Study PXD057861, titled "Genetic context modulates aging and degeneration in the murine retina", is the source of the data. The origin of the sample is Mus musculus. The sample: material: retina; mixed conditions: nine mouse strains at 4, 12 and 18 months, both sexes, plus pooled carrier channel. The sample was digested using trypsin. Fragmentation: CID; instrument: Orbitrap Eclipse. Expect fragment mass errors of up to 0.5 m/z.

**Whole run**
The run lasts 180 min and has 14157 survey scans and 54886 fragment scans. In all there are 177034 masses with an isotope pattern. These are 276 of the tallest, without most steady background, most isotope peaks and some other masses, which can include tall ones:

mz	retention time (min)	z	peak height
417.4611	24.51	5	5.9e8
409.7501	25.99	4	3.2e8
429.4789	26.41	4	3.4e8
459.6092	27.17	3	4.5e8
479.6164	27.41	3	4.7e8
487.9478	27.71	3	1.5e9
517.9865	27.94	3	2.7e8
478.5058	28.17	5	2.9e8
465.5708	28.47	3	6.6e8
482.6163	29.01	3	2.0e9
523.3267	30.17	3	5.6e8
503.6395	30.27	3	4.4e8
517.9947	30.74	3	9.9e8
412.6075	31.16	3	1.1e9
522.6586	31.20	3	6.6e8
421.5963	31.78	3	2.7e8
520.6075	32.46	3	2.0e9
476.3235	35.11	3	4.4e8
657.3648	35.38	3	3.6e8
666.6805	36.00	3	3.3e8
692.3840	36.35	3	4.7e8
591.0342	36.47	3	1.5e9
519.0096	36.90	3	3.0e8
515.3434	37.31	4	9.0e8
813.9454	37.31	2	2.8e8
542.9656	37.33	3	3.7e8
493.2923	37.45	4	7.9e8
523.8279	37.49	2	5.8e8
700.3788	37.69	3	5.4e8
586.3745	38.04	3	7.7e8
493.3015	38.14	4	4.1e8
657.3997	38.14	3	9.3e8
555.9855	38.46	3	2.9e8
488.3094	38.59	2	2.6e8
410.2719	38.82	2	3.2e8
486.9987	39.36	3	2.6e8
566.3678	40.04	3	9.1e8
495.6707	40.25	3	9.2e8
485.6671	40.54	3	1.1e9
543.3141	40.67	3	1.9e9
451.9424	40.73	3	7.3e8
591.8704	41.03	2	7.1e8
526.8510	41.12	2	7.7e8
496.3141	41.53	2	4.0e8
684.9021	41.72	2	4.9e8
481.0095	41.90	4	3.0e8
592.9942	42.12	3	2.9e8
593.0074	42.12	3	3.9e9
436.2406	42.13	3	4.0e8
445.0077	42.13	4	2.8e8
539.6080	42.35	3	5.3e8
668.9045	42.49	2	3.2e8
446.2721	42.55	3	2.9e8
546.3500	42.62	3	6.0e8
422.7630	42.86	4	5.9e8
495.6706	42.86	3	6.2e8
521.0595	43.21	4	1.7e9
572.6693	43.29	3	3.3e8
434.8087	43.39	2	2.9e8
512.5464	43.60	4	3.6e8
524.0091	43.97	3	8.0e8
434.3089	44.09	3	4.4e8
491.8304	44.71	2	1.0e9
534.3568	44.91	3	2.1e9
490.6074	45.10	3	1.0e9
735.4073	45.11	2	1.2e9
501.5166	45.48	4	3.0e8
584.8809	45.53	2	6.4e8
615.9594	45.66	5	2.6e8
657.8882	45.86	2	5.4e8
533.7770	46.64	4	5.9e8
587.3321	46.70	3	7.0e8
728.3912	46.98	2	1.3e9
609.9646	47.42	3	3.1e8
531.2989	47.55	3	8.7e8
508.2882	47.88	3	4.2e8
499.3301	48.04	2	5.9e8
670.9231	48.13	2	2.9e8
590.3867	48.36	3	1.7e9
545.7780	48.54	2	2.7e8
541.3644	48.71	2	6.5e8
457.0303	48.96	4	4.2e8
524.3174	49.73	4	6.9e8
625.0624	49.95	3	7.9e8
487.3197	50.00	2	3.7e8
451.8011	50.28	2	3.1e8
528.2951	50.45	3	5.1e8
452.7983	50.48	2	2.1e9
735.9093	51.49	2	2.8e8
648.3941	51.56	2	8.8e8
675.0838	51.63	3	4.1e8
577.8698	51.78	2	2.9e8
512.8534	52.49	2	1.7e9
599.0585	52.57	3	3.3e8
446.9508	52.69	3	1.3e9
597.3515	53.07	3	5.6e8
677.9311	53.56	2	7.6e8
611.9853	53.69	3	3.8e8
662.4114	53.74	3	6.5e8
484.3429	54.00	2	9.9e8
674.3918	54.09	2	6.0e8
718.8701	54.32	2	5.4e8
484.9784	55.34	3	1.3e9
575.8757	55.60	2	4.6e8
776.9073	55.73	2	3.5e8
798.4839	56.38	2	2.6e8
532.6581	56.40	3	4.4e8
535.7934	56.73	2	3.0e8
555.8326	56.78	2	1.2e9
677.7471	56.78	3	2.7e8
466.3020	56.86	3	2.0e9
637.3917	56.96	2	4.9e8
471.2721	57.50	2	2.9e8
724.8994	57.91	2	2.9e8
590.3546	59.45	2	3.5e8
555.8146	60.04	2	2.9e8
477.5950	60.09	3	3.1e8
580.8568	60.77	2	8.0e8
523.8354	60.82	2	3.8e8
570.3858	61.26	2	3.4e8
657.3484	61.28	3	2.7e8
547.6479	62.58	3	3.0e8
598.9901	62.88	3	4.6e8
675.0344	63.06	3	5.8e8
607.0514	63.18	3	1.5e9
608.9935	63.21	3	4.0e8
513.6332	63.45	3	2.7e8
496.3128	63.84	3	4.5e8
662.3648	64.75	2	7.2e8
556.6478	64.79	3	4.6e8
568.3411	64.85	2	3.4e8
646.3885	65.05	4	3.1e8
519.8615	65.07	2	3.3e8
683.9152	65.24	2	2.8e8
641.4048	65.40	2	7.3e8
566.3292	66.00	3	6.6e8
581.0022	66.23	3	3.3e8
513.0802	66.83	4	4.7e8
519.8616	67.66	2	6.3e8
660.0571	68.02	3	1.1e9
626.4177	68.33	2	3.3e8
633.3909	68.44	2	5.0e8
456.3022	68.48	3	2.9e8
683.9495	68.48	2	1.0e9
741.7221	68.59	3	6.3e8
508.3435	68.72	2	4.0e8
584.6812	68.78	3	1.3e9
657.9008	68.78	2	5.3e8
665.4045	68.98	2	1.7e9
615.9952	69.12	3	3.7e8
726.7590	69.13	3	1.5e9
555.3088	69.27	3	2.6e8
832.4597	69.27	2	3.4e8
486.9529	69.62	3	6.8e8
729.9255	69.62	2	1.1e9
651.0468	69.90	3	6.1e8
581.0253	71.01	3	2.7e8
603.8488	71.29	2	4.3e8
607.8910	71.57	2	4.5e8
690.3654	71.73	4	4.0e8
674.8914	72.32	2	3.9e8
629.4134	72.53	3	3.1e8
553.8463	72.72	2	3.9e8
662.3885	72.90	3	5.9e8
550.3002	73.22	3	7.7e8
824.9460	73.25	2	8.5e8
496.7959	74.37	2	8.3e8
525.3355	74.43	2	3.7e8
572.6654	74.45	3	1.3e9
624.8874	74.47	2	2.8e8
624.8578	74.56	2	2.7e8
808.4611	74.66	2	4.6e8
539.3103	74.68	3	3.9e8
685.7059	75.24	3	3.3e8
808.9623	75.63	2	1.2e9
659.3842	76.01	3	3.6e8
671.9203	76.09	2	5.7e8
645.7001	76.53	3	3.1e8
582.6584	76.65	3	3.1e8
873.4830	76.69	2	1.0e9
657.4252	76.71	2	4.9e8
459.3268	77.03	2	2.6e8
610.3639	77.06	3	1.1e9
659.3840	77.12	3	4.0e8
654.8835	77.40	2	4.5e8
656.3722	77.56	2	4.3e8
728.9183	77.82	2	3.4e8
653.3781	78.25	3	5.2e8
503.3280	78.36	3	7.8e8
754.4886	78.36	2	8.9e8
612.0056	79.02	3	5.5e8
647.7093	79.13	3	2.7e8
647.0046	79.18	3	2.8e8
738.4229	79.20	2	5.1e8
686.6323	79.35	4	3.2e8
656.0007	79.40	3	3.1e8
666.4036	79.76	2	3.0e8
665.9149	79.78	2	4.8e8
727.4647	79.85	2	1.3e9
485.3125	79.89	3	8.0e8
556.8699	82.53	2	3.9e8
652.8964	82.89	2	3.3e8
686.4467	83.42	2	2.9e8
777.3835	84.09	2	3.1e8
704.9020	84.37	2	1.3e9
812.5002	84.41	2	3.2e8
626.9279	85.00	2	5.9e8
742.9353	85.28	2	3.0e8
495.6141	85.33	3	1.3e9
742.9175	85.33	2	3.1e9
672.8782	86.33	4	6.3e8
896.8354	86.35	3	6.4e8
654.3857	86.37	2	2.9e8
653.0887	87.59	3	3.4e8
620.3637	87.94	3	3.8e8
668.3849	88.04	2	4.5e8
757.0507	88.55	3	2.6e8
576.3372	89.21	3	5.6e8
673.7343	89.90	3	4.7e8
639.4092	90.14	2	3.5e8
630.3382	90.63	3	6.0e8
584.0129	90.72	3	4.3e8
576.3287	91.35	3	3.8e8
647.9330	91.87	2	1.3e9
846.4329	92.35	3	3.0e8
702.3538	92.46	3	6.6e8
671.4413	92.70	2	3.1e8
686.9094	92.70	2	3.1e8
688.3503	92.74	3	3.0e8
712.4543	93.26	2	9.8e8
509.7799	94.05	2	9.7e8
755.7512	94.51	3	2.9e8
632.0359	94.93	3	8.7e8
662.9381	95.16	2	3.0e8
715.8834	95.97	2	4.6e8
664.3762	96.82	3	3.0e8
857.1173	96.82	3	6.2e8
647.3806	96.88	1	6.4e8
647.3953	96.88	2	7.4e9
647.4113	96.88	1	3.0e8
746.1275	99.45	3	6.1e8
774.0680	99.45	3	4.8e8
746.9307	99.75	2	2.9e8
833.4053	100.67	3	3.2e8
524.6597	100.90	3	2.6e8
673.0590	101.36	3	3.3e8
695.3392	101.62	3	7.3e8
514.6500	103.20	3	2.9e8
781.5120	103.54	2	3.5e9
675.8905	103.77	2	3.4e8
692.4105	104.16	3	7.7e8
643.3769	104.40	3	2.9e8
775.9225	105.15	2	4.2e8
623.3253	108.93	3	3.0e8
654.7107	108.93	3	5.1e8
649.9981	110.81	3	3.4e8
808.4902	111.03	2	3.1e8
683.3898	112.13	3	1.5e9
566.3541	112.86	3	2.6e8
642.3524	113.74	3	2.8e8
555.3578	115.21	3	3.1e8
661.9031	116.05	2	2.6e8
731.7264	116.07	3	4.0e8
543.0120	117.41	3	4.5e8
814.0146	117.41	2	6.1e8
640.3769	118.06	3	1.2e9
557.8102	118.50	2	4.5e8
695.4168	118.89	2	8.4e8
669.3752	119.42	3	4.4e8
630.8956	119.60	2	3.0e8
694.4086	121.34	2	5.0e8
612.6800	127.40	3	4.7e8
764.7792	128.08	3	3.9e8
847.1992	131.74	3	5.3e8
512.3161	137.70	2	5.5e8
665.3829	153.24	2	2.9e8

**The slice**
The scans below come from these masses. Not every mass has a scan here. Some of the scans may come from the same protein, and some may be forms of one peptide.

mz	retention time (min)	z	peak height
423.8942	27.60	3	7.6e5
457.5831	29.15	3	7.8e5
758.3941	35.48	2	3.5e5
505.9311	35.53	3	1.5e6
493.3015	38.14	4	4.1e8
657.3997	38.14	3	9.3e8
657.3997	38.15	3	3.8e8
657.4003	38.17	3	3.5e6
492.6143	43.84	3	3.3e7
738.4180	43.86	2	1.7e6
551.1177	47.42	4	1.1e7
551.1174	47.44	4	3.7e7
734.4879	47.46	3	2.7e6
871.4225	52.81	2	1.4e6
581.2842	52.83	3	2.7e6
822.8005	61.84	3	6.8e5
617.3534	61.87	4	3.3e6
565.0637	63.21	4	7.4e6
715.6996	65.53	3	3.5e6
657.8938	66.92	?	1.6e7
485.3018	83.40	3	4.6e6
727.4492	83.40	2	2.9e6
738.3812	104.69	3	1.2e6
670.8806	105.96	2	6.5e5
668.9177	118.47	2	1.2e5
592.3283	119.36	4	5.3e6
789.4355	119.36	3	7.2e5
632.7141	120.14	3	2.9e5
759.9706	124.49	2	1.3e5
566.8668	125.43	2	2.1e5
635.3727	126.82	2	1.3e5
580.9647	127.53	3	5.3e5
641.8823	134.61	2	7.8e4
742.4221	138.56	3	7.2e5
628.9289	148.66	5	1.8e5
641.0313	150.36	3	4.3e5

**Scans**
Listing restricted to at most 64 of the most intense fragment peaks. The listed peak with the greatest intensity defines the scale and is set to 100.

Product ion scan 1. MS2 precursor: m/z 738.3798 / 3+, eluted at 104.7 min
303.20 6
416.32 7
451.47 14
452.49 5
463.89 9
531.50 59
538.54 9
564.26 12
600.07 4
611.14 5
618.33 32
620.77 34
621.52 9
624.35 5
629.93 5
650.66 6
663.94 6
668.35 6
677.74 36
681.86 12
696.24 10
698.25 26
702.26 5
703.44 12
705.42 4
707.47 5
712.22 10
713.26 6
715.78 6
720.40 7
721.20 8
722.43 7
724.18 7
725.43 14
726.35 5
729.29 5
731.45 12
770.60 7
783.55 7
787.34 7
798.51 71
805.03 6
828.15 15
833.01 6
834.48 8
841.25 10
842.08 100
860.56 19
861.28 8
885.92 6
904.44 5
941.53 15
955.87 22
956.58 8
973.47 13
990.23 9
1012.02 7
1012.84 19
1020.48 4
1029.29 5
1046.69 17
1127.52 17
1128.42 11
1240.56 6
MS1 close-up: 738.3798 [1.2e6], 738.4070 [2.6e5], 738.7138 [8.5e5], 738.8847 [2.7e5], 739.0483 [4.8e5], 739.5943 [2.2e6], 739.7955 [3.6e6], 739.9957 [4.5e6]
Ions assigned:
303.20  y(2) +QR
416.32  y(3) +I
531.50  y(4) +D
618.33  y(5) +S
731.45  y(6) +I
860.56  y(7) +E
973.47  y(8) +L
624.35  b(3) +(tmtpro)-DGF
725.43  b(4) +T
941.53  b(6) +SE
1127.52  b(8) +GE
564.26  b(8)²⁺
1240.56  b(9) +I
620.77  b(9)²⁺
677.74  b(10)²⁺ +L
798.51  b(12)²⁺ +EI
842.08  b(13)²⁺ +S
955.87  b(15)²⁺ +DI
707.47  b(4)-H2O
668.35  b(10)-H2O²⁺
833.01  b(13)-H2O²⁺
726.35  b(4) 13C
1128.42  b(8) 13C
Candidate sequences:
- (tmtpro)-DGFTSEGEILEISDIQR, 0.99
From: IgLON family member 5 (Iglon5, Q8HW98)

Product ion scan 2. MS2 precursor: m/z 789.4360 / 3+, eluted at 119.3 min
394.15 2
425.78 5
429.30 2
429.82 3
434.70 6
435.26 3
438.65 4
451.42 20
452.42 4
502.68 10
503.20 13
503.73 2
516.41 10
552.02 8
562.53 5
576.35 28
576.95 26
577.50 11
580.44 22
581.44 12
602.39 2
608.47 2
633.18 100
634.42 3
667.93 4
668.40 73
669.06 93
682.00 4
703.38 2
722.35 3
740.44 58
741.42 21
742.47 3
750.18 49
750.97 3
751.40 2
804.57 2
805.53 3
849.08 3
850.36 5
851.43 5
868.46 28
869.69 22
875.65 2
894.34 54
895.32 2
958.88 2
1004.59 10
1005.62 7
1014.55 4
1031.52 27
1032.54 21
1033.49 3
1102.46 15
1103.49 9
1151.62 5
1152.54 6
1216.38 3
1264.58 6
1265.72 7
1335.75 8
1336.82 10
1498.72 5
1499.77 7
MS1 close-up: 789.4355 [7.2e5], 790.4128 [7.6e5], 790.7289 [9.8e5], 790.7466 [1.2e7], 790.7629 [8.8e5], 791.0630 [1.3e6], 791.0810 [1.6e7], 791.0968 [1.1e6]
Ions assigned:
451.42  y(1) +K(tmtpro)
580.44  y(2) +E
740.44  y(3) +C(cam)
868.46  y(4) +Q
434.70  y(4)²⁺
1031.52  y(5) +Y
516.41  y(5)²⁺
1102.46  y(6) +A
608.47  y(7)²⁺ +L
682.00  y(8)²⁺ +F
602.39  b(3) +(tmtpro)-LAL
703.38  b(4) +T
804.57  b(5) +T
875.65  b(6) +A
1004.59  b(7) +E
503.20  b(7)²⁺
1151.62  b(8) +F
576.35  b(8)²⁺
633.18  b(9)²⁺ +L
1335.75  b(10) +A
668.40  b(10)²⁺
1498.72  b(11) +Y
750.18  b(11)²⁺
894.34  b(13)²⁺ +QC(cam)
722.35  y(3)-H2O
850.36  y(4)-H2O
1014.55  y(5)-NH3
452.42  y(1) 13C
741.42  y(3) 13C
1005.62  b(7) 13C
1032.54  y(5) 13C
1103.49  y(6) 13C
Candidate sequences:
- (tmtpro)-LALTTAEFLAYQC(cam)EK(tmtpro), 0.99
From: V-type proton ATPase subunit B, brain isoform (Atp6v1b2, P62814) (or a close relative)

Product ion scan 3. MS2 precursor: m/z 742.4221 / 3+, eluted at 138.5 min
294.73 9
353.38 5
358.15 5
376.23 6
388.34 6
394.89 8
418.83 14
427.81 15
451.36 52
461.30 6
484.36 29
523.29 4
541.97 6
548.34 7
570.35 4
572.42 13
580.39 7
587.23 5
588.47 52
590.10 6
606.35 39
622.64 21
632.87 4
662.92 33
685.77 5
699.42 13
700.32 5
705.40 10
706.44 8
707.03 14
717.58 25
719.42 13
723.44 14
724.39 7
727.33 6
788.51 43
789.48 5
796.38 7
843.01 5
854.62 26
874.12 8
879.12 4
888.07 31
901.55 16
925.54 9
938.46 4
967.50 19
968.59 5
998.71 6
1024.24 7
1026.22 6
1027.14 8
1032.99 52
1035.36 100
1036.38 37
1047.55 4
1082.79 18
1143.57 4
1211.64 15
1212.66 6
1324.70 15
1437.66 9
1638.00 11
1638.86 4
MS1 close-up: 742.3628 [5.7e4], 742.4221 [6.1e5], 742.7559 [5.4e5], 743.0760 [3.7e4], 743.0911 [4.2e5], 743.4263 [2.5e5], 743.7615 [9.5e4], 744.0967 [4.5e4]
Ions assigned:
451.36  y(1) +K(tmtpro)
588.47  y(2) +H
294.73  y(2)²⁺
717.58  y(3) +E
788.51  y(4) +A
394.89  y(4)²⁺
901.55  y(5) +L
1143.57  y(7) +EL
572.42  y(7)²⁺
925.54  y(13)²⁺
376.23  b(1) +(tmtpro)-A
523.29  b(2) +F
622.64  b(3) +V
723.44  b(4) +T
854.62  b(5) +M
427.81  b(5)²⁺
967.50  b(6) +L
484.36  b(6)²⁺
1082.79  b(7) +D
541.97  b(7)²⁺
1211.64  b(8) +E
606.35  b(8)²⁺
1324.70  b(9) +L
662.92  b(9)²⁺
1437.66  b(10) +L
719.42  b(10)²⁺
1638.00  b(12) +AE
888.07  b(13)²⁺ +H
570.35  y(2)-H2O
699.42  y(3)-H2O
843.01  y(12)-H2O²⁺
705.40  b(4)-H2O
879.12  b(13)-H2O²⁺
700.32  y(3)-H2O 13C
724.39  b(4) 13C
789.48  y(4) 13C
968.59  b(6) 13C
1212.66  b(8) 13C
1638.86  b(12) 13C
Candidate sequences:
- (tmtpro)-AFVTMLDELLAEHK(tmtpro), 0.99
From: Cytochrome P450 (Cyp2d22, Q9JKY7)

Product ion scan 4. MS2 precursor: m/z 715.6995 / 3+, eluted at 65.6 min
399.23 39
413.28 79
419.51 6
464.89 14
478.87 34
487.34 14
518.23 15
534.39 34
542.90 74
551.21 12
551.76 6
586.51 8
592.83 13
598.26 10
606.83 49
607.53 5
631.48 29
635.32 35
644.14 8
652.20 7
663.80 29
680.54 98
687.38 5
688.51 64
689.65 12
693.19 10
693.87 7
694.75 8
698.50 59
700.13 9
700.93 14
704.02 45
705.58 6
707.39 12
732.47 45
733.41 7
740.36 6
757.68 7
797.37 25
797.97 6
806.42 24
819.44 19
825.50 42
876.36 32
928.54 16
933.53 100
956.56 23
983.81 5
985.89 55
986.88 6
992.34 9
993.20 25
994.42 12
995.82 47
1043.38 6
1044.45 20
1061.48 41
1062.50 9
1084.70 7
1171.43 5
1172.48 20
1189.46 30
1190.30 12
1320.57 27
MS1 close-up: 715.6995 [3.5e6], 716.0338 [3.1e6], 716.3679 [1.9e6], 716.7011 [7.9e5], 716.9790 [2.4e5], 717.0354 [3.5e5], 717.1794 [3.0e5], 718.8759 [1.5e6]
Ions assigned:
534.39  y(4)
635.32  y(5) +T
732.47  y(6) +P
819.44  y(7) +S
876.36  y(8) +G
933.53  y(9) +G
1061.48  y(10) +Q
1189.46  y(11) +Q
1320.57  y(12) +M
518.23  b(2) +(tmtpro)-NV
631.48  b(3) +L
688.51  b(4) +G
825.50  b(5) +H
413.28  b(5)²⁺
956.56  b(6) +M
478.87  b(6)²⁺
1084.70  b(7) +Q
542.90  b(7)²⁺
606.83  b(8)²⁺ +Q
663.80  b(10)²⁺ +GG
707.39  b(11)²⁺ +S
806.42  b(13)²⁺ +PT
985.89  b(16)²⁺ +PFD
1044.45  y(10)-NH3
586.51  y(11)-H2O²⁺
698.50  b(11)-H2O²⁺
797.37  b(13)-H2O²⁺ or a(5)
928.54  b(15)²⁺ or a(6)
689.65  b(4) 13C
733.41  y(6) 13C
1062.50  y(10) 13C
1190.30  y(11) 13C
Candidate sequences:
- (tmtpro)-NVLGHMQQGGSPTPFDR, 0.99
From: ATP-dependent 6-phosphofructokinase, muscle type (Pfkm, P47857)

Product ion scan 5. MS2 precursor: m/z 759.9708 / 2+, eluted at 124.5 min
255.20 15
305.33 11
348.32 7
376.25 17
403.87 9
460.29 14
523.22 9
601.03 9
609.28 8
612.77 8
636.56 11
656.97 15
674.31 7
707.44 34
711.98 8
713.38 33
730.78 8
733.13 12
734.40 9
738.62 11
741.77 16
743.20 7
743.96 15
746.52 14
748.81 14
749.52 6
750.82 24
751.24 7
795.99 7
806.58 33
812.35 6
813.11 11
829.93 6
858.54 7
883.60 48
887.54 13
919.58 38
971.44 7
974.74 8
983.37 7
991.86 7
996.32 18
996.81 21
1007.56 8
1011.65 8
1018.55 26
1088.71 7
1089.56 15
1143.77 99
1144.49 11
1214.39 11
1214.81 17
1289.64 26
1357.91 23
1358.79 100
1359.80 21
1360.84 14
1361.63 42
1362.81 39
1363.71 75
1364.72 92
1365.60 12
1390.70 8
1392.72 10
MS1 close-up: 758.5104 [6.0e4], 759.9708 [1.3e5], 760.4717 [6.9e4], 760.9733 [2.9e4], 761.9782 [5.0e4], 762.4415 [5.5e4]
Ions assigned:
713.38  y(7)
812.35  y(8) +V
883.60  y(9) +A
996.81  y(10) +L
1143.77  y(11) +F
376.25  b(1) +(tmtpro)-A
523.22  b(2) +F
636.56  b(3) +L
707.44  b(4) +A
806.58  b(5) +V
919.58  b(6) +L
1018.55  b(7) +V
1089.56  b(8) +A
255.20  y(2)-NH3
348.32  a(1)
750.82  prec-H2O²⁺
Candidate sequences:
- (tmtpro)-AFLAVLVASAPR, 0.99
From: Beta-1,3-galactosyltransferase 6 (B3galt6, Q91Z92)

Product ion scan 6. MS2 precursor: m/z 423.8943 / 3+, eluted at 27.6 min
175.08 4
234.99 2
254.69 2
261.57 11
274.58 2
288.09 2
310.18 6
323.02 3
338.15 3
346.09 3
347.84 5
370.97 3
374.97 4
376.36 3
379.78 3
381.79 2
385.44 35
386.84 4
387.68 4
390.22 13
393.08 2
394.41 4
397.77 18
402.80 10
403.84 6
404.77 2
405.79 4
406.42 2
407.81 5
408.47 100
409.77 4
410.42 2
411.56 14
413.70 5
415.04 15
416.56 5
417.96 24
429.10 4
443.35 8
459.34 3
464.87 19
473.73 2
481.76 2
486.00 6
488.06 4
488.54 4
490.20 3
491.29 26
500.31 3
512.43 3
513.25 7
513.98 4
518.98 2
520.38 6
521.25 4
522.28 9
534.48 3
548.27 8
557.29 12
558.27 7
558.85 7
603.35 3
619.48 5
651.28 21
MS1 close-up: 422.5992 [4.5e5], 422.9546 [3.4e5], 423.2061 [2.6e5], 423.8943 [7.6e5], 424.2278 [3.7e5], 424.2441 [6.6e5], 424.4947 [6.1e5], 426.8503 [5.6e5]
Ions assigned:
385.44  y(3) +PIR
522.28  y(4) +H
261.57  y(4)²⁺
390.22  y(6)²⁺ +C(cam)P
376.36  b(1) +(tmtpro)-A
491.29  b(2) +D
651.28  b(3) +C(cam)
417.96  prec-H2O³⁺
Candidate sequences:
- (tmtpro)-ADC(cam)PHPIR, 0.99
From: Trafficking protein particle complex subunit 11 (Trappc11, B2RXC1)

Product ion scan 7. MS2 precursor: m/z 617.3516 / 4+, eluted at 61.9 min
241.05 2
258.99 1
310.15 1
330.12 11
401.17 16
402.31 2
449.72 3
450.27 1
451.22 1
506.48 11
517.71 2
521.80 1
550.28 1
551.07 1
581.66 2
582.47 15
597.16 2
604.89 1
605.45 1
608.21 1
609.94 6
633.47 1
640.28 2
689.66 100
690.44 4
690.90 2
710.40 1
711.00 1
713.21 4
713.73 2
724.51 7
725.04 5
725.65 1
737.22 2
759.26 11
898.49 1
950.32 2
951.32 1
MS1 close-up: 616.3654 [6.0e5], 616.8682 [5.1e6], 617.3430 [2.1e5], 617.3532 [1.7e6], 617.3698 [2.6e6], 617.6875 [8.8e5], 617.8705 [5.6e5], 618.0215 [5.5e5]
Ions assigned:
759.26  y(9)²⁺
609.94  y(13)³⁺
689.66  y(16)³⁺ +PAA
713.21  y(17)³⁺ +A
330.12  b(3) +(ac)-SEA
401.17  b(4) +A
640.28  b(7) +PAA
950.32  b(11)
241.05  b(2)-H2O
402.31  b(4) 13C
951.32  b(11) 13C
Candidate sequences:
- (ac)-SEAAPAAPAAAPPAEK(tmtpro)APAK(tmtpro), 0.99
From: Histone H1.2 (H1-2, P15864)

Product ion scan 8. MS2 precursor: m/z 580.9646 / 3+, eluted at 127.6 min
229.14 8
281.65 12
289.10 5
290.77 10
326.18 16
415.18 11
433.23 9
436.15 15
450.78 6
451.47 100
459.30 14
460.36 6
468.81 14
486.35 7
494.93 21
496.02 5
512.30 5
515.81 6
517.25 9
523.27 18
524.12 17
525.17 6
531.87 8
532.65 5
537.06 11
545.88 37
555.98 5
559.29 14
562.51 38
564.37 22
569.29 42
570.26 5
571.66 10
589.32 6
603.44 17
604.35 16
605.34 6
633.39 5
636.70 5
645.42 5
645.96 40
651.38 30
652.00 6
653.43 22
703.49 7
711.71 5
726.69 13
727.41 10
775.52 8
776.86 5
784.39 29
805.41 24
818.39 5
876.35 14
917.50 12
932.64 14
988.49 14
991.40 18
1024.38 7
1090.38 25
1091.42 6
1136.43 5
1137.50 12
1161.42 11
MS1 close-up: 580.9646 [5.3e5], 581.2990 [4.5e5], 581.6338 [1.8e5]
Ions assigned:
451.47  y(1) +K(tmtpro)
290.77  y(2)²⁺ +E
651.38  y(3) +A
326.18  y(3)²⁺
468.81  y(6)²⁺ +ADV
589.32  y(8)²⁺ +QL
653.43  y(9)²⁺ +Q
784.39  y(11)²⁺ +DF
289.10  b(2) +(ac)-MD
436.15  b(3) +F
805.41  b(6) +QQL
876.35  b(7) +A
991.40  b(8) +D
1090.38  b(9) +V
545.88  b(9)²⁺
1161.42  b(10) +A
645.96  b(11)²⁺ +E
633.39  y(3)-H2O
775.52  y(11)-H2O²⁺
433.23  y(5)²⁺ or y(1)-H2O
1091.42  b(9) 13C
Candidate sequences:
- (ac)-MDFQQLADVAEK(tmtpro), 0.99
From: Maturin (Mturn, Q8CGA4)

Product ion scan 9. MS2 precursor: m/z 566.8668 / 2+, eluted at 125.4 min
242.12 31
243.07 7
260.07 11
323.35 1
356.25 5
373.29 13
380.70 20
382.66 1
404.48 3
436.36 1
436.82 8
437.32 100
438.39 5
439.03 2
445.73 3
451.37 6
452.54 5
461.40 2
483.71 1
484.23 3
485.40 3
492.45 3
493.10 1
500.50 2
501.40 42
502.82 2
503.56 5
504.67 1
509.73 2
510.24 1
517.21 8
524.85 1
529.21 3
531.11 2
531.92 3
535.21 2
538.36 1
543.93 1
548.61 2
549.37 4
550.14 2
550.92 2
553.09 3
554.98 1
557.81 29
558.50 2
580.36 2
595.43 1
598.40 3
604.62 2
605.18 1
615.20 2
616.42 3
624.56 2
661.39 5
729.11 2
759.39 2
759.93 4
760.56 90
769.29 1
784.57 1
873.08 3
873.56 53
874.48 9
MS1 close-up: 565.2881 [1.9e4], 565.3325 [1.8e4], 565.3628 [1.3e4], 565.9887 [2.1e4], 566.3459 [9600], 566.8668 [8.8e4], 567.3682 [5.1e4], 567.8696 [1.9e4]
Ions assigned:
260.07  y(2) +QL
373.29  y(3) +L
529.21  y(5) +GV
616.42  y(6) +S
517.21  b(2) +(tmtpro)-VI
661.39  b(4) +SG
760.56  b(5) +V
873.56  b(6) +L
242.12  y(2)-H2O
356.25  y(3)-NH3
598.40  y(6)-H2O
557.81  prec-H2O²⁺
874.48  b(6) 13C
Candidate sequences:
- (tmtpro)-VISGVLQL, 0.99
From: Myosin-9 (Myh9, Q8VDD5)

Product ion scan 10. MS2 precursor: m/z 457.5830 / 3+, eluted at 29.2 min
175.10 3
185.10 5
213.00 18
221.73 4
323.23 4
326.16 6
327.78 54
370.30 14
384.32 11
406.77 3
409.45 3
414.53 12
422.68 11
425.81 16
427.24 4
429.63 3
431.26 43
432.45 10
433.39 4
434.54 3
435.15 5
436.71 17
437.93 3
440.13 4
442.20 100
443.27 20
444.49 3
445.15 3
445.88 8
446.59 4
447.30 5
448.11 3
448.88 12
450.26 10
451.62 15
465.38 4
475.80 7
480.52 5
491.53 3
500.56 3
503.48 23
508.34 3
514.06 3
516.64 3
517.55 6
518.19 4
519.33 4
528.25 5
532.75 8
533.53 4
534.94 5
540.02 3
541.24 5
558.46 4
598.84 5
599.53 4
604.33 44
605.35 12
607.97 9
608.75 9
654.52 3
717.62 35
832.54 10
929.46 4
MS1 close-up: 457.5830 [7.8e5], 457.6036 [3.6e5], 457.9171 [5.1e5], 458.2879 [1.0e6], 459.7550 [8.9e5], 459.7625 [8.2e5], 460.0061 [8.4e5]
Ions assigned:
503.48  y(4)
604.33  y(5) +T
717.62  y(6) +I
832.54  y(7) +D
465.38  y(8)²⁺ +P
442.20  b(1) +(tmtpro)-H
654.52  b(3) +PD
327.78  b(3)²⁺
384.32  b(4)²⁺ +I
425.81  b(5)-H2O²⁺
414.53  a(1) or y(3)-H2O
443.27  b(1) 13C
605.35  y(5) 13C
Candidate sequences:
- (tmtpro)-HPDITAQER, 0.99
From: Lanosterol synthase (Lss, Q8BLN5)

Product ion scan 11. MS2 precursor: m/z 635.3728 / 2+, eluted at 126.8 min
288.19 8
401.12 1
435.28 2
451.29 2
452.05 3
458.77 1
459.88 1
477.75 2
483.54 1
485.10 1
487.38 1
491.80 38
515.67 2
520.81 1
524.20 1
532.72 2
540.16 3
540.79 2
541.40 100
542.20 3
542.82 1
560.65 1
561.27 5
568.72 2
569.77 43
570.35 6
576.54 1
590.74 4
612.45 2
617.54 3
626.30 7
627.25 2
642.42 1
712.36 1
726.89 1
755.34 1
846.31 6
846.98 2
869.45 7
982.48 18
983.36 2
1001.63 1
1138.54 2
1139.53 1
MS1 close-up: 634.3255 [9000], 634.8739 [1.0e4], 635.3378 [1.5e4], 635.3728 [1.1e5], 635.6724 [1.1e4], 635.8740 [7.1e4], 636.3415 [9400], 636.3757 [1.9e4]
Ions assigned:
288.19  y(3) +VGL
869.45  b(5)
982.48  b(6) +I
451.29  a(2)
626.30  prec-H2O²⁺
983.36  b(6) 13C
Candidate sequences:
- (tmtpro)-SSYLNIVGL, 0.90
From: ATP-dependent 6-phosphofructokinase, muscle type (Pfkm, P47857)

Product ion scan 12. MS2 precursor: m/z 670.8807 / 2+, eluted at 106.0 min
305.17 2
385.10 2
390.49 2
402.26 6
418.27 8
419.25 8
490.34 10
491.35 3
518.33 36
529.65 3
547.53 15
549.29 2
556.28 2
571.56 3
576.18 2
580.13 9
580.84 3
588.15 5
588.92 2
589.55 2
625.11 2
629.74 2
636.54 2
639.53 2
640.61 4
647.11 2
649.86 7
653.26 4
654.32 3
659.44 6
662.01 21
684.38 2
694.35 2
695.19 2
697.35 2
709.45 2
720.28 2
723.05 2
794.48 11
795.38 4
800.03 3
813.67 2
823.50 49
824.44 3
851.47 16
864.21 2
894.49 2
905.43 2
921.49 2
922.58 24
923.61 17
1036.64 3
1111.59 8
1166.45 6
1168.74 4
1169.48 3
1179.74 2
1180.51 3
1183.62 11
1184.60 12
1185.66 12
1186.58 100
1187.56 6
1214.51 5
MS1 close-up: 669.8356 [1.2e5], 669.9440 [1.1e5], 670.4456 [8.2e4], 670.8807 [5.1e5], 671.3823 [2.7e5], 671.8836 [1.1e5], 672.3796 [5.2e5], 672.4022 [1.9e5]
Ions assigned:
419.25  y(3) +PFR
518.33  y(4) +V
794.48  y(6) +FE
418.27  b(1) +(tmtpro)-L
547.53  b(2) +E
823.50  b(4) +FE
922.58  b(5) +V
402.26  y(3)-NH3
390.49  a(1)
662.01  prec-H2O²⁺
795.38  y(6) 13C
824.44  b(4) 13C
Candidate sequences:
- (tmtpro)-LEFEVPFR, 0.99
From: FACT complex subunit SPT16 (Supt16h, Q920B9)

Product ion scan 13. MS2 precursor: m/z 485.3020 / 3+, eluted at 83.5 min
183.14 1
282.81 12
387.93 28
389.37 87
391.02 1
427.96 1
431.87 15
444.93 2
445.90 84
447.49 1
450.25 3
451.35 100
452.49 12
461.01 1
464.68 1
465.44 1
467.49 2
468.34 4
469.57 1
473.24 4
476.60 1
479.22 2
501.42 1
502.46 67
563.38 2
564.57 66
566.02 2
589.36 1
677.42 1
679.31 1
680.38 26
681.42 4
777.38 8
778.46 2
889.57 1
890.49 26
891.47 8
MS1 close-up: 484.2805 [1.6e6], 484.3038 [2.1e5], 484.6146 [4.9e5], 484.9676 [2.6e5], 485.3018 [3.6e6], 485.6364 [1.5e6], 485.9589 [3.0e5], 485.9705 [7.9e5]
Ions assigned:
451.35  y(1) +K(tmtpro)
564.57  y(2) +I
282.81  y(2)²⁺
387.93  y(4)²⁺ +PL
889.57  y(5) +D
468.34  b(1) +(tmtpro)-Y
680.38  b(3) +PD
777.38  b(4) +P
389.37  b(4)²⁺
890.49  b(5) +L
502.46  b(6)²⁺ +I
452.49  y(1) 13C
681.42  b(3) 13C
778.46  b(4) 13C
891.47  b(5) 13C
Candidate sequences:
- (tmtpro)-YPDPLIK(tmtpro), 0.99
From: Small ribosomal subunit protein eS4 (Rps4x, P62702)

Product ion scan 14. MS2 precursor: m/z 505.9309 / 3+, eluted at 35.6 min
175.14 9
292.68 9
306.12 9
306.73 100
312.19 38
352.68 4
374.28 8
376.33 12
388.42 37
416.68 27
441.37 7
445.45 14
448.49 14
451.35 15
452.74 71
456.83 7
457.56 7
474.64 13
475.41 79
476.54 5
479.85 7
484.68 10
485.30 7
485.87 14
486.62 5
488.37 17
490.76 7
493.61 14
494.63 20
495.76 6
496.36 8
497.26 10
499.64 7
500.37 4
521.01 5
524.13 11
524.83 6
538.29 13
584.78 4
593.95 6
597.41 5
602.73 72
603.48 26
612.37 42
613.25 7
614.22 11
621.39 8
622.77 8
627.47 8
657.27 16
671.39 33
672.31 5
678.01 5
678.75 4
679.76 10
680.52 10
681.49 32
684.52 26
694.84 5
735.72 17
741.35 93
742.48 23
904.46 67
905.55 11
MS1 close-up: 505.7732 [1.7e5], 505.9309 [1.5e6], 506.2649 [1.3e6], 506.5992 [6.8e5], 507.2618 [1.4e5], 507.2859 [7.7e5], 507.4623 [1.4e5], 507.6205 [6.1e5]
Ions assigned:
175.14  y(1) +R
312.19  y(2) +H
441.37  y(3) +E
627.47  y(4) +W
741.35  y(6) +GG
904.46  y(7) +Y
452.74  y(7)²⁺
376.33  b(1) +(tmtpro)-A
475.41  b(2) +V
612.37  b(3) +H
306.73  b(3)²⁺
388.42  b(4)²⁺ +Y
416.68  b(5)²⁺ +G
445.45  b(6)²⁺ +G
538.29  b(7)²⁺ +W
602.73  b(8)²⁺ +E
671.39  b(9)²⁺ +H
593.95  b(8)-H2O²⁺
476.54  b(2) 13C
613.25  b(3) 13C
742.48  y(6) 13C
905.55  y(7) 13C
Candidate sequences:
- (tmtpro)-AVHYGGWEHR, 0.99
From: Neutral alpha-glucosidase AB (Ganab, Q8BHN3)

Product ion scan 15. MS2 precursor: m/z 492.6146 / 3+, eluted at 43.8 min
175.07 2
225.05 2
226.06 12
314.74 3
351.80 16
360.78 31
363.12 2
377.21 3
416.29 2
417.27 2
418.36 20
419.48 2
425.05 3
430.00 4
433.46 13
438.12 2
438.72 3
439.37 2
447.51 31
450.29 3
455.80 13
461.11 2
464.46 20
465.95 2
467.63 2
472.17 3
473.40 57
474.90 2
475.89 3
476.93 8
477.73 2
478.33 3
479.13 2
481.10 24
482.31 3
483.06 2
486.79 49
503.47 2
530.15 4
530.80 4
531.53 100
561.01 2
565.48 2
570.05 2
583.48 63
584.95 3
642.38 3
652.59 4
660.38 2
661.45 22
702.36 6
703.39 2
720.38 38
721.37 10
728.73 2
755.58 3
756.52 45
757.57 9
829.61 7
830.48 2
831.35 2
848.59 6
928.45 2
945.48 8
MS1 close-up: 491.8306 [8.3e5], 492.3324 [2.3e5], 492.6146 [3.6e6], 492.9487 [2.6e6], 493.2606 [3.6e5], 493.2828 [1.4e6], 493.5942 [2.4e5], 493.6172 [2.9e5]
Ions assigned:
583.48  y(5)
720.38  y(6) +H
360.78  y(6)²⁺
848.59  y(7) +Q
945.48  y(8) +P
473.40  y(8)²⁺
418.36  b(1) +(tmtpro)-L
531.53  b(2) +I
756.52  b(4) +PQ
447.51  b(5)²⁺ +H
570.05  b(8)²⁺ +SGT
478.33  y(4)-H2O
702.36  y(6)-H2O
351.80  y(6)-H2O²⁺
464.46  y(8)-H2O²⁺
503.47  a(2)
486.79  prec-H2O³⁺
419.48  b(1) 13C
721.37  y(6) 13C
757.57  b(4) 13C
Candidate sequences:
- (tmtpro)-LIPQHSGTYR, 0.99
From: Gamma-crystallin B (Crygb, P04344)

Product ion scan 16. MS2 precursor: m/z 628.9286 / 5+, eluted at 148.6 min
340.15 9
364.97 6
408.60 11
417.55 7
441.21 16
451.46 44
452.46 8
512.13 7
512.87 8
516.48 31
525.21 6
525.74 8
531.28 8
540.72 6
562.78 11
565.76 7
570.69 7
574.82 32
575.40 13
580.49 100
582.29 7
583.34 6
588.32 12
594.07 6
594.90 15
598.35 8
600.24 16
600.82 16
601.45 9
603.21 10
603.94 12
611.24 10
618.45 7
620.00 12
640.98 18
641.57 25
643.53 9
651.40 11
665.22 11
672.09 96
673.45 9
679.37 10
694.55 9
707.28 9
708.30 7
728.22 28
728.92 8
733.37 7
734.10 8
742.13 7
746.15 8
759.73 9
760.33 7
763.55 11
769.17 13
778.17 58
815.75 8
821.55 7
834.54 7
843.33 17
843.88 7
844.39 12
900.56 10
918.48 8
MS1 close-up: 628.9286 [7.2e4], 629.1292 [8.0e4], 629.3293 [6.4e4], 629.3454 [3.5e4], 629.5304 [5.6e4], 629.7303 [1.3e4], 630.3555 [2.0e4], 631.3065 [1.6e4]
Ions assigned:
451.46  y(1) +K(tmtpro)
580.49  y(2) +E
679.37  y(3) +V
643.53  y(8)²⁺
672.09  y(9)²⁺ +G
531.28  b(2) +(tmtpro)-IL
574.82  b(8)²⁺
778.17  b(12)²⁺
843.33  b(13)²⁺ +M
452.46  y(1) 13C
Candidate sequences:
- (tmtpro)-ILQSSSEVGYDAMLGDFVNMVEK(tmtpro), 0.90
From: 60 kDa heat shock protein, mitochondrial (Hspd1, P63038)

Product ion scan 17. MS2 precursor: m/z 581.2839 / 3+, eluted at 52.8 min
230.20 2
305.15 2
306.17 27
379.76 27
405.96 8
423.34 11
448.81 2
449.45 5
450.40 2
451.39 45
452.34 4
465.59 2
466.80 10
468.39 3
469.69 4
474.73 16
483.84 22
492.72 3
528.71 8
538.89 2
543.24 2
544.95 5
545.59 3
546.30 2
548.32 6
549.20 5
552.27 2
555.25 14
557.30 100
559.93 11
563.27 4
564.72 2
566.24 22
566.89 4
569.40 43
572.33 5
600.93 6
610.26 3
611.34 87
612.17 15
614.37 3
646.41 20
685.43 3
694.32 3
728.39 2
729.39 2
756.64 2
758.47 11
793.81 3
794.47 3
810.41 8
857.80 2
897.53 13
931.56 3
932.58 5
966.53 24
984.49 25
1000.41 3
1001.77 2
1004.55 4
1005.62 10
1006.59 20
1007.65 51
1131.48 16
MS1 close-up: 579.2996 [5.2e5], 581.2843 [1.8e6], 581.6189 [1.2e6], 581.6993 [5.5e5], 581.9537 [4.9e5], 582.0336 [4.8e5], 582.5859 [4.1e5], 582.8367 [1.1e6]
Ions assigned:
451.39  y(1) +K(tmtpro)
611.34  y(2) +C(cam)
306.17  y(2)²⁺
758.47  y(3) +F
379.76  y(3)²⁺
423.34  y(4)²⁺ +S
932.58  y(5) +S
466.80  y(5)²⁺
810.41  b(4)
405.96  b(4)²⁺
897.53  b(5) +S
449.45  b(5)²⁺
984.49  b(6) +S
492.72  b(6)²⁺
1131.48  b(7) +F
646.41  b(8)²⁺ +C(cam)
548.32  b(2)-H2O
966.53  b(6)-H2O
483.84  b(6)-H2O²⁺
557.30  b(7)-H2O²⁺
566.24  b(2) or b(7)²⁺
452.34  y(1) 13C
612.17  y(2) 13C
Candidate sequences:
- (tmtpro)-TC(cam)DESSFC(cam)K(tmtpro), 0.99
From: Neutral alpha-glucosidase AB (Ganab, Q8BHN3)

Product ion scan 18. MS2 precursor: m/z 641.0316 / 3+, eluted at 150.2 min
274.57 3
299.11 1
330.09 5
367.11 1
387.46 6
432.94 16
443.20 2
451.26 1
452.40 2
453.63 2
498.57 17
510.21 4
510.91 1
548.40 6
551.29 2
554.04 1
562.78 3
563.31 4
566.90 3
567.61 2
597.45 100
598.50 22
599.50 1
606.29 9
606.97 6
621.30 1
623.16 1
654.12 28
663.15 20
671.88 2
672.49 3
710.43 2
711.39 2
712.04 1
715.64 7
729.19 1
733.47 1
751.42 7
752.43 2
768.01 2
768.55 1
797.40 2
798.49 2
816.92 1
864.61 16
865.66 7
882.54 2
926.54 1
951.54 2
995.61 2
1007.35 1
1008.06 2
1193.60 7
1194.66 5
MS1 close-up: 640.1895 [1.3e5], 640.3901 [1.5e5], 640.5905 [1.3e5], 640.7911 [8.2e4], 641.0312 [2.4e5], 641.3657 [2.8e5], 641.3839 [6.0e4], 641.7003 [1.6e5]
Ions assigned:
597.45  y(5)
710.43  y(6) +I
797.40  y(7) +S
926.54  y(8) +E
551.29  b(2) +(tmtpro)-FV
751.42  b(4) +SI
864.61  b(5) +L
432.94  b(5)²⁺
498.57  b(6)²⁺ +M
562.78  b(7)²⁺ +E
606.29  b(8)²⁺ +S
663.15  b(9)²⁺ +I
711.39  b(10)²⁺ +P
654.12  b(9)-H2O²⁺
598.50  y(5) 13C
752.43  b(4) 13C
865.66  b(5) 13C
Candidate sequences:
- (tmtpro)-FVSILMESIPLPDR, 0.99
From: Purine nucleoside phosphorylase (Pnp, P23492)

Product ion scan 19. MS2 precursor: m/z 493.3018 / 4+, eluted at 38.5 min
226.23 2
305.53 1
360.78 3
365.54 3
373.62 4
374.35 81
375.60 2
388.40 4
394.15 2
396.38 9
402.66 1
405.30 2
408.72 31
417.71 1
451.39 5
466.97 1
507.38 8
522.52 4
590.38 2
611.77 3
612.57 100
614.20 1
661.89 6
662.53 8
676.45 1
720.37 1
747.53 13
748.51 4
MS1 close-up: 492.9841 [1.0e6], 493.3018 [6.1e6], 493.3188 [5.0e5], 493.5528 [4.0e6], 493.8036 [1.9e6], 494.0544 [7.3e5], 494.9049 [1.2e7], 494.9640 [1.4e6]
Ions assigned:
451.39  y(1) +K(tmtpro)
522.52  y(2) +A
747.53  y(4) +PQ
374.35  y(4)²⁺
394.15  y(5)³⁺ +K(tmtpro)
360.78  b(5)²⁺
396.38  b(6)²⁺ +A
612.57  b(7)²⁺ +K(tmtpro)
748.51  y(4) 13C
Candidate sequences:
- (tmtpro)-AASGEAK(tmtpro)PQAK(tmtpro), 0.99
From: Histone H1.2 (H1-2, P15864)

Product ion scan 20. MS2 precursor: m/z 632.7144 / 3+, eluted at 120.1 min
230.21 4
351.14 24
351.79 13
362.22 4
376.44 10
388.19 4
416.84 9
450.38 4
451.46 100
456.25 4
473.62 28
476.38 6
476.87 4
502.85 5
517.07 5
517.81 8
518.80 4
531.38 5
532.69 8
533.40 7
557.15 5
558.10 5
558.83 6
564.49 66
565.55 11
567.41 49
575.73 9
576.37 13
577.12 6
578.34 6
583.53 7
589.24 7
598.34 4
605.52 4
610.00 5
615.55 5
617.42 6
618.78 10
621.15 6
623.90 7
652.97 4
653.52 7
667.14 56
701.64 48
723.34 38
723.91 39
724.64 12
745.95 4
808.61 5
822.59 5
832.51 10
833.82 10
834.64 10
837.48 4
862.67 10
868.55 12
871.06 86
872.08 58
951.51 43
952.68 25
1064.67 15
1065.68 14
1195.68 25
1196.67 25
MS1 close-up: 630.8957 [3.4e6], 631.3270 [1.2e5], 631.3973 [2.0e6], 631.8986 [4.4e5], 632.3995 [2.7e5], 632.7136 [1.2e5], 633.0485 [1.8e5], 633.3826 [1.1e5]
Ions assigned:
451.46  y(1) +K(tmtpro)
564.49  y(2) +L
701.64  y(3) +H
351.14  y(3)²⁺
832.51  y(4) +M
416.84  y(4)²⁺
473.62  y(5)²⁺ +L
745.95  y(10)²⁺
576.37  b(3) +(tmtpro)-TGI
951.51  b(6) +FLD
476.38  b(6)²⁺
1064.67  b(7) +L
1195.68  b(8) +M
598.34  b(8)²⁺
667.14  b(9)²⁺ +H
723.34  b(4) or b(10)²⁺
565.55  y(2) 13C
952.68  b(6) 13C
Candidate sequences:
- (tmtpro)-TGIFLDLMHLK(tmtpro), 0.99
From: X-ray repair cross-complementing protein 6 (Xrcc6, P23475)

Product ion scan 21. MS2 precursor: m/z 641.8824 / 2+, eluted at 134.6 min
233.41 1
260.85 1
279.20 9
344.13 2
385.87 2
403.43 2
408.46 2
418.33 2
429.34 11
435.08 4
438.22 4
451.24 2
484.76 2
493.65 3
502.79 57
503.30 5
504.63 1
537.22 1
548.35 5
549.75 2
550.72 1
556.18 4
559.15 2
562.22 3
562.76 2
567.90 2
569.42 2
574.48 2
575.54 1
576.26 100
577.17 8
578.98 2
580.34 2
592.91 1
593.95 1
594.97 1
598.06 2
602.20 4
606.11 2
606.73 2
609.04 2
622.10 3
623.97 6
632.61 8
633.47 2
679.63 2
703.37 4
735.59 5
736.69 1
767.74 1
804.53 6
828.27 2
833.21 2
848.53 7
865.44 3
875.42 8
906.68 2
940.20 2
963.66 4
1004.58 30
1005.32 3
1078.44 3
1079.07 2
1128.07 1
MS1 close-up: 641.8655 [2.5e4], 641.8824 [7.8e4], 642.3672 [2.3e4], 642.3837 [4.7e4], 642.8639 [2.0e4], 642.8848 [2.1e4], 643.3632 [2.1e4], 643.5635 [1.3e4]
Relative to scan 2, the neutral mass is about 1083.54 Da lighter. Recurring here: scan 2's b(4), b(5), b(6) and b(7).
Ions assigned:
279.20  y(2) +FL
580.34  y(5) +TAE
865.44  y(8) +ALT
418.33  b(1) +(tmtpro)-L
703.37  b(4) +ALT
804.53  b(5) +T
875.42  b(6) +A
1004.58  b(7) +E
562.22  y(5)-H2O
Candidate sequences:
- (tmtpro)-LALTTAEFL, 0.99
From: V-type proton ATPase subunit B, brain isoform (Atp6v1b2, P62814) (or a close relative)

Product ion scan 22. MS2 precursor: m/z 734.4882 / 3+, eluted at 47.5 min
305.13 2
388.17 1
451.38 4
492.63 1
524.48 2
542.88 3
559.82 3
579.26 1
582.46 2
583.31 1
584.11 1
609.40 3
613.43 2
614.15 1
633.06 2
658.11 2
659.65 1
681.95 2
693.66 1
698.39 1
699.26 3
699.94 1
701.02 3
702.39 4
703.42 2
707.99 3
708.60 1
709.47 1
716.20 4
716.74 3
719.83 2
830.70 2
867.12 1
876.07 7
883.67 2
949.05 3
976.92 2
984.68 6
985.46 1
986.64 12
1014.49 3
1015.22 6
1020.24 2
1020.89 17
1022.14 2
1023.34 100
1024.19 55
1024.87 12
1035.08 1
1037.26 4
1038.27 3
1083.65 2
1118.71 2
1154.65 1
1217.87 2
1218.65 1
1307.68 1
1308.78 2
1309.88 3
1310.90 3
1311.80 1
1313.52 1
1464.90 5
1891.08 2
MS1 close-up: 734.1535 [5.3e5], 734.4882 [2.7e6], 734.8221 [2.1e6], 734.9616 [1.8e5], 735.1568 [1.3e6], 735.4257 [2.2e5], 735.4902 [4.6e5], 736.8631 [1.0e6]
Ions assigned:
451.38  y(1) +K(tmtpro)
883.67  y(2) +K(tmtpro)
984.68  y(3) +T
1083.65  y(4) +V
613.43  y(6)²⁺ +AA
1464.90  y(9) +PAA
524.48  b(5)²⁺
1118.71  b(6) +A
559.82  b(6)²⁺
1217.87  b(7) +V
609.40  b(7)²⁺
876.07  b(9)²⁺ +TK(tmtpro)
Candidate sequences:
- (tmtpro)-K(tmtpro)PAAAAVTK(tmtpro)K(tmtpro), 0.90
From: Histone H1.2 (H1-2, P15864)

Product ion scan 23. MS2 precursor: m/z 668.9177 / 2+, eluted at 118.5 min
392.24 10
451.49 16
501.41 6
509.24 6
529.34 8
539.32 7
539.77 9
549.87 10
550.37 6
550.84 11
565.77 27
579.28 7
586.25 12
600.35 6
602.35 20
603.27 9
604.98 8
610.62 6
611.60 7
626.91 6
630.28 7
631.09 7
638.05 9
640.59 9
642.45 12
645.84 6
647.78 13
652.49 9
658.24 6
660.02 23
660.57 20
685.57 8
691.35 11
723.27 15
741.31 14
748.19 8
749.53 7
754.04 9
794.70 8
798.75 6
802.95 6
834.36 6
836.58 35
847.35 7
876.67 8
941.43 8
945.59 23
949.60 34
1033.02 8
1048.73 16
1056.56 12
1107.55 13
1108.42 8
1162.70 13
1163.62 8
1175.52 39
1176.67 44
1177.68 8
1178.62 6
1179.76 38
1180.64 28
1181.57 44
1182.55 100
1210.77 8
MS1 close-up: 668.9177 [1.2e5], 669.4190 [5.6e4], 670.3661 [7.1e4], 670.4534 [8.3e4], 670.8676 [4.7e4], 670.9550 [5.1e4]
Ions assigned:
501.41  y(4)
685.57  y(6) +AL
945.59  y(8) +FL
392.24  b(1) +(tmtpro)-S
539.32  b(2) +F
652.49  b(3) +L
836.58  b(5) +AL
949.60  b(6) +L
1048.73  b(7) +V
1162.70  b(8) +N
660.02  prec-H2O²⁺
1163.62  b(8) 13C
Candidate sequences:
- (tmtpro)-SFLALLVNR, 0.99
From: Ectopic P granules protein 5 homolog (Epg5, Q80TA9)

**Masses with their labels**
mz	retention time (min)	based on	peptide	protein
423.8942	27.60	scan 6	(tmtpro)-ADC(cam)PHPIR	Trappc11
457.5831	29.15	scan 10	(tmtpro)-HPDITAQER	Lss
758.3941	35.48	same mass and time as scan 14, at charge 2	(tmtpro)-AVHYGGWEHR	Ganab
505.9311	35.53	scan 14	(tmtpro)-AVHYGGWEHR	Ganab
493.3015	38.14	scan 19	(tmtpro)-AASGEAK(tmtpro)PQAK(tmtpro)	H1-2
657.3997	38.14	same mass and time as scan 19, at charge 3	(tmtpro)-AASGEAK(tmtpro)PQAK(tmtpro)	H1-2
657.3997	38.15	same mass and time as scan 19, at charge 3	(tmtpro)-AASGEAK(tmtpro)PQAK(tmtpro)	H1-2
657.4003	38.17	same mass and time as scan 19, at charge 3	(tmtpro)-AASGEAK(tmtpro)PQAK(tmtpro)	H1-2
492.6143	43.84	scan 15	(tmtpro)-LIPQHSGTYR	Crygb
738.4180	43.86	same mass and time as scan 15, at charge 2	(tmtpro)-LIPQHSGTYR	Crygb
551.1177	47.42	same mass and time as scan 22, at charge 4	(tmtpro)-K(tmtpro)PAAAAVTK(tmtpro)K(tmtpro)	H1-2
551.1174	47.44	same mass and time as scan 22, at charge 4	(tmtpro)-K(tmtpro)PAAAAVTK(tmtpro)K(tmtpro)	H1-2
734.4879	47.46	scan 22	(tmtpro)-K(tmtpro)PAAAAVTK(tmtpro)K(tmtpro)	H1-2
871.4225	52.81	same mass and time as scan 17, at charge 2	(tmtpro)-TC(cam)DESSFC(cam)K(tmtpro)	Ganab
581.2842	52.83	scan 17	(tmtpro)-TC(cam)DESSFC(cam)K(tmtpro)	Ganab
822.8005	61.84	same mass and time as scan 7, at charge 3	(ac)-SEAAPAAPAAAPPAEK(tmtpro)APAK(tmtpro)	H1-2
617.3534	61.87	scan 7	(ac)-SEAAPAAPAAAPPAEK(tmtpro)APAK(tmtpro)	H1-2
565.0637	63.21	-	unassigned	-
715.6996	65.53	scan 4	(tmtpro)-NVLGHMQQGGSPTPFDR	Pfkm
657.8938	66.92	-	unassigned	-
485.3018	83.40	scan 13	(tmtpro)-YPDPLIK(tmtpro)	Rps4x
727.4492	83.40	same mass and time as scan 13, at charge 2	(tmtpro)-YPDPLIK(tmtpro)	Rps4x
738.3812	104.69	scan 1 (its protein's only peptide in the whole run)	(tmtpro)-DGFTSEGEILEISDIQR	Iglon5 (rests on one peptide)
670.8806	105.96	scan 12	(tmtpro)-LEFEVPFR	Supt16h
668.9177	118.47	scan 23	(tmtpro)-SFLALLVNR	Epg5
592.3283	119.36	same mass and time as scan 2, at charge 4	(tmtpro)-LALTTAEFLAYQC(cam)EK(tmtpro)	Atp6v1b2 (or a close relative)
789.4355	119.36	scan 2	(tmtpro)-LALTTAEFLAYQC(cam)EK(tmtpro)	Atp6v1b2 (or a close relative)
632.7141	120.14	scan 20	(tmtpro)-TGIFLDLMHLK(tmtpro)	Xrcc6
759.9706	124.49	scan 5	(tmtpro)-AFLAVLVASAPR	B3galt6
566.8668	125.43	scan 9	(tmtpro)-VISGVLQL	Myh9
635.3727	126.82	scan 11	(tmtpro)-SSYLNIVGL	Pfkm
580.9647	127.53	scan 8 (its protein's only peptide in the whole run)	(ac)-MDFQQLADVAEK(tmtpro)	Mturn (rests on one peptide)
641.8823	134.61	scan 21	(tmtpro)-LALTTAEFL	Atp6v1b2 (or a close relative)
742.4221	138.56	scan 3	(tmtpro)-AFVTMLDELLAEHK(tmtpro)	Cyp2d22
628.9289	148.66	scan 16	(tmtpro)-ILQSSSEVGYDAMLGDFVNMVEK(tmtpro)	Hspd1
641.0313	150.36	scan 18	(tmtpro)-FVSILMESIPLPDR	Pnp

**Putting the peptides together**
- Scans 2 and 21: 2 peptides of V-type proton ATPase subunit B, brain isoform (Atp6v1b2, P62814). These scans cover residues 277-291 of its 511 residues. Each could also come from a close relative.
- Scans 4 and 11: 2 peptides of ATP-dependent 6-phosphofructokinase, muscle type (Pfkm, P47857). These scans cover residues 153-161 and 657-673 of its 780 residues.
- Scans 7, 19 and 22: 3 peptides of Histone H1.2 (H1-2, P15864). These scans cover residues 2-21, 111-121 and 160-169 of its 212 residues.
- Scans 14 and 17: 2 peptides of Neutral alpha-glucosidase AB (Ganab, Q8BHN3). These scans cover residues 40-48 and 560-569 of its 944 residues.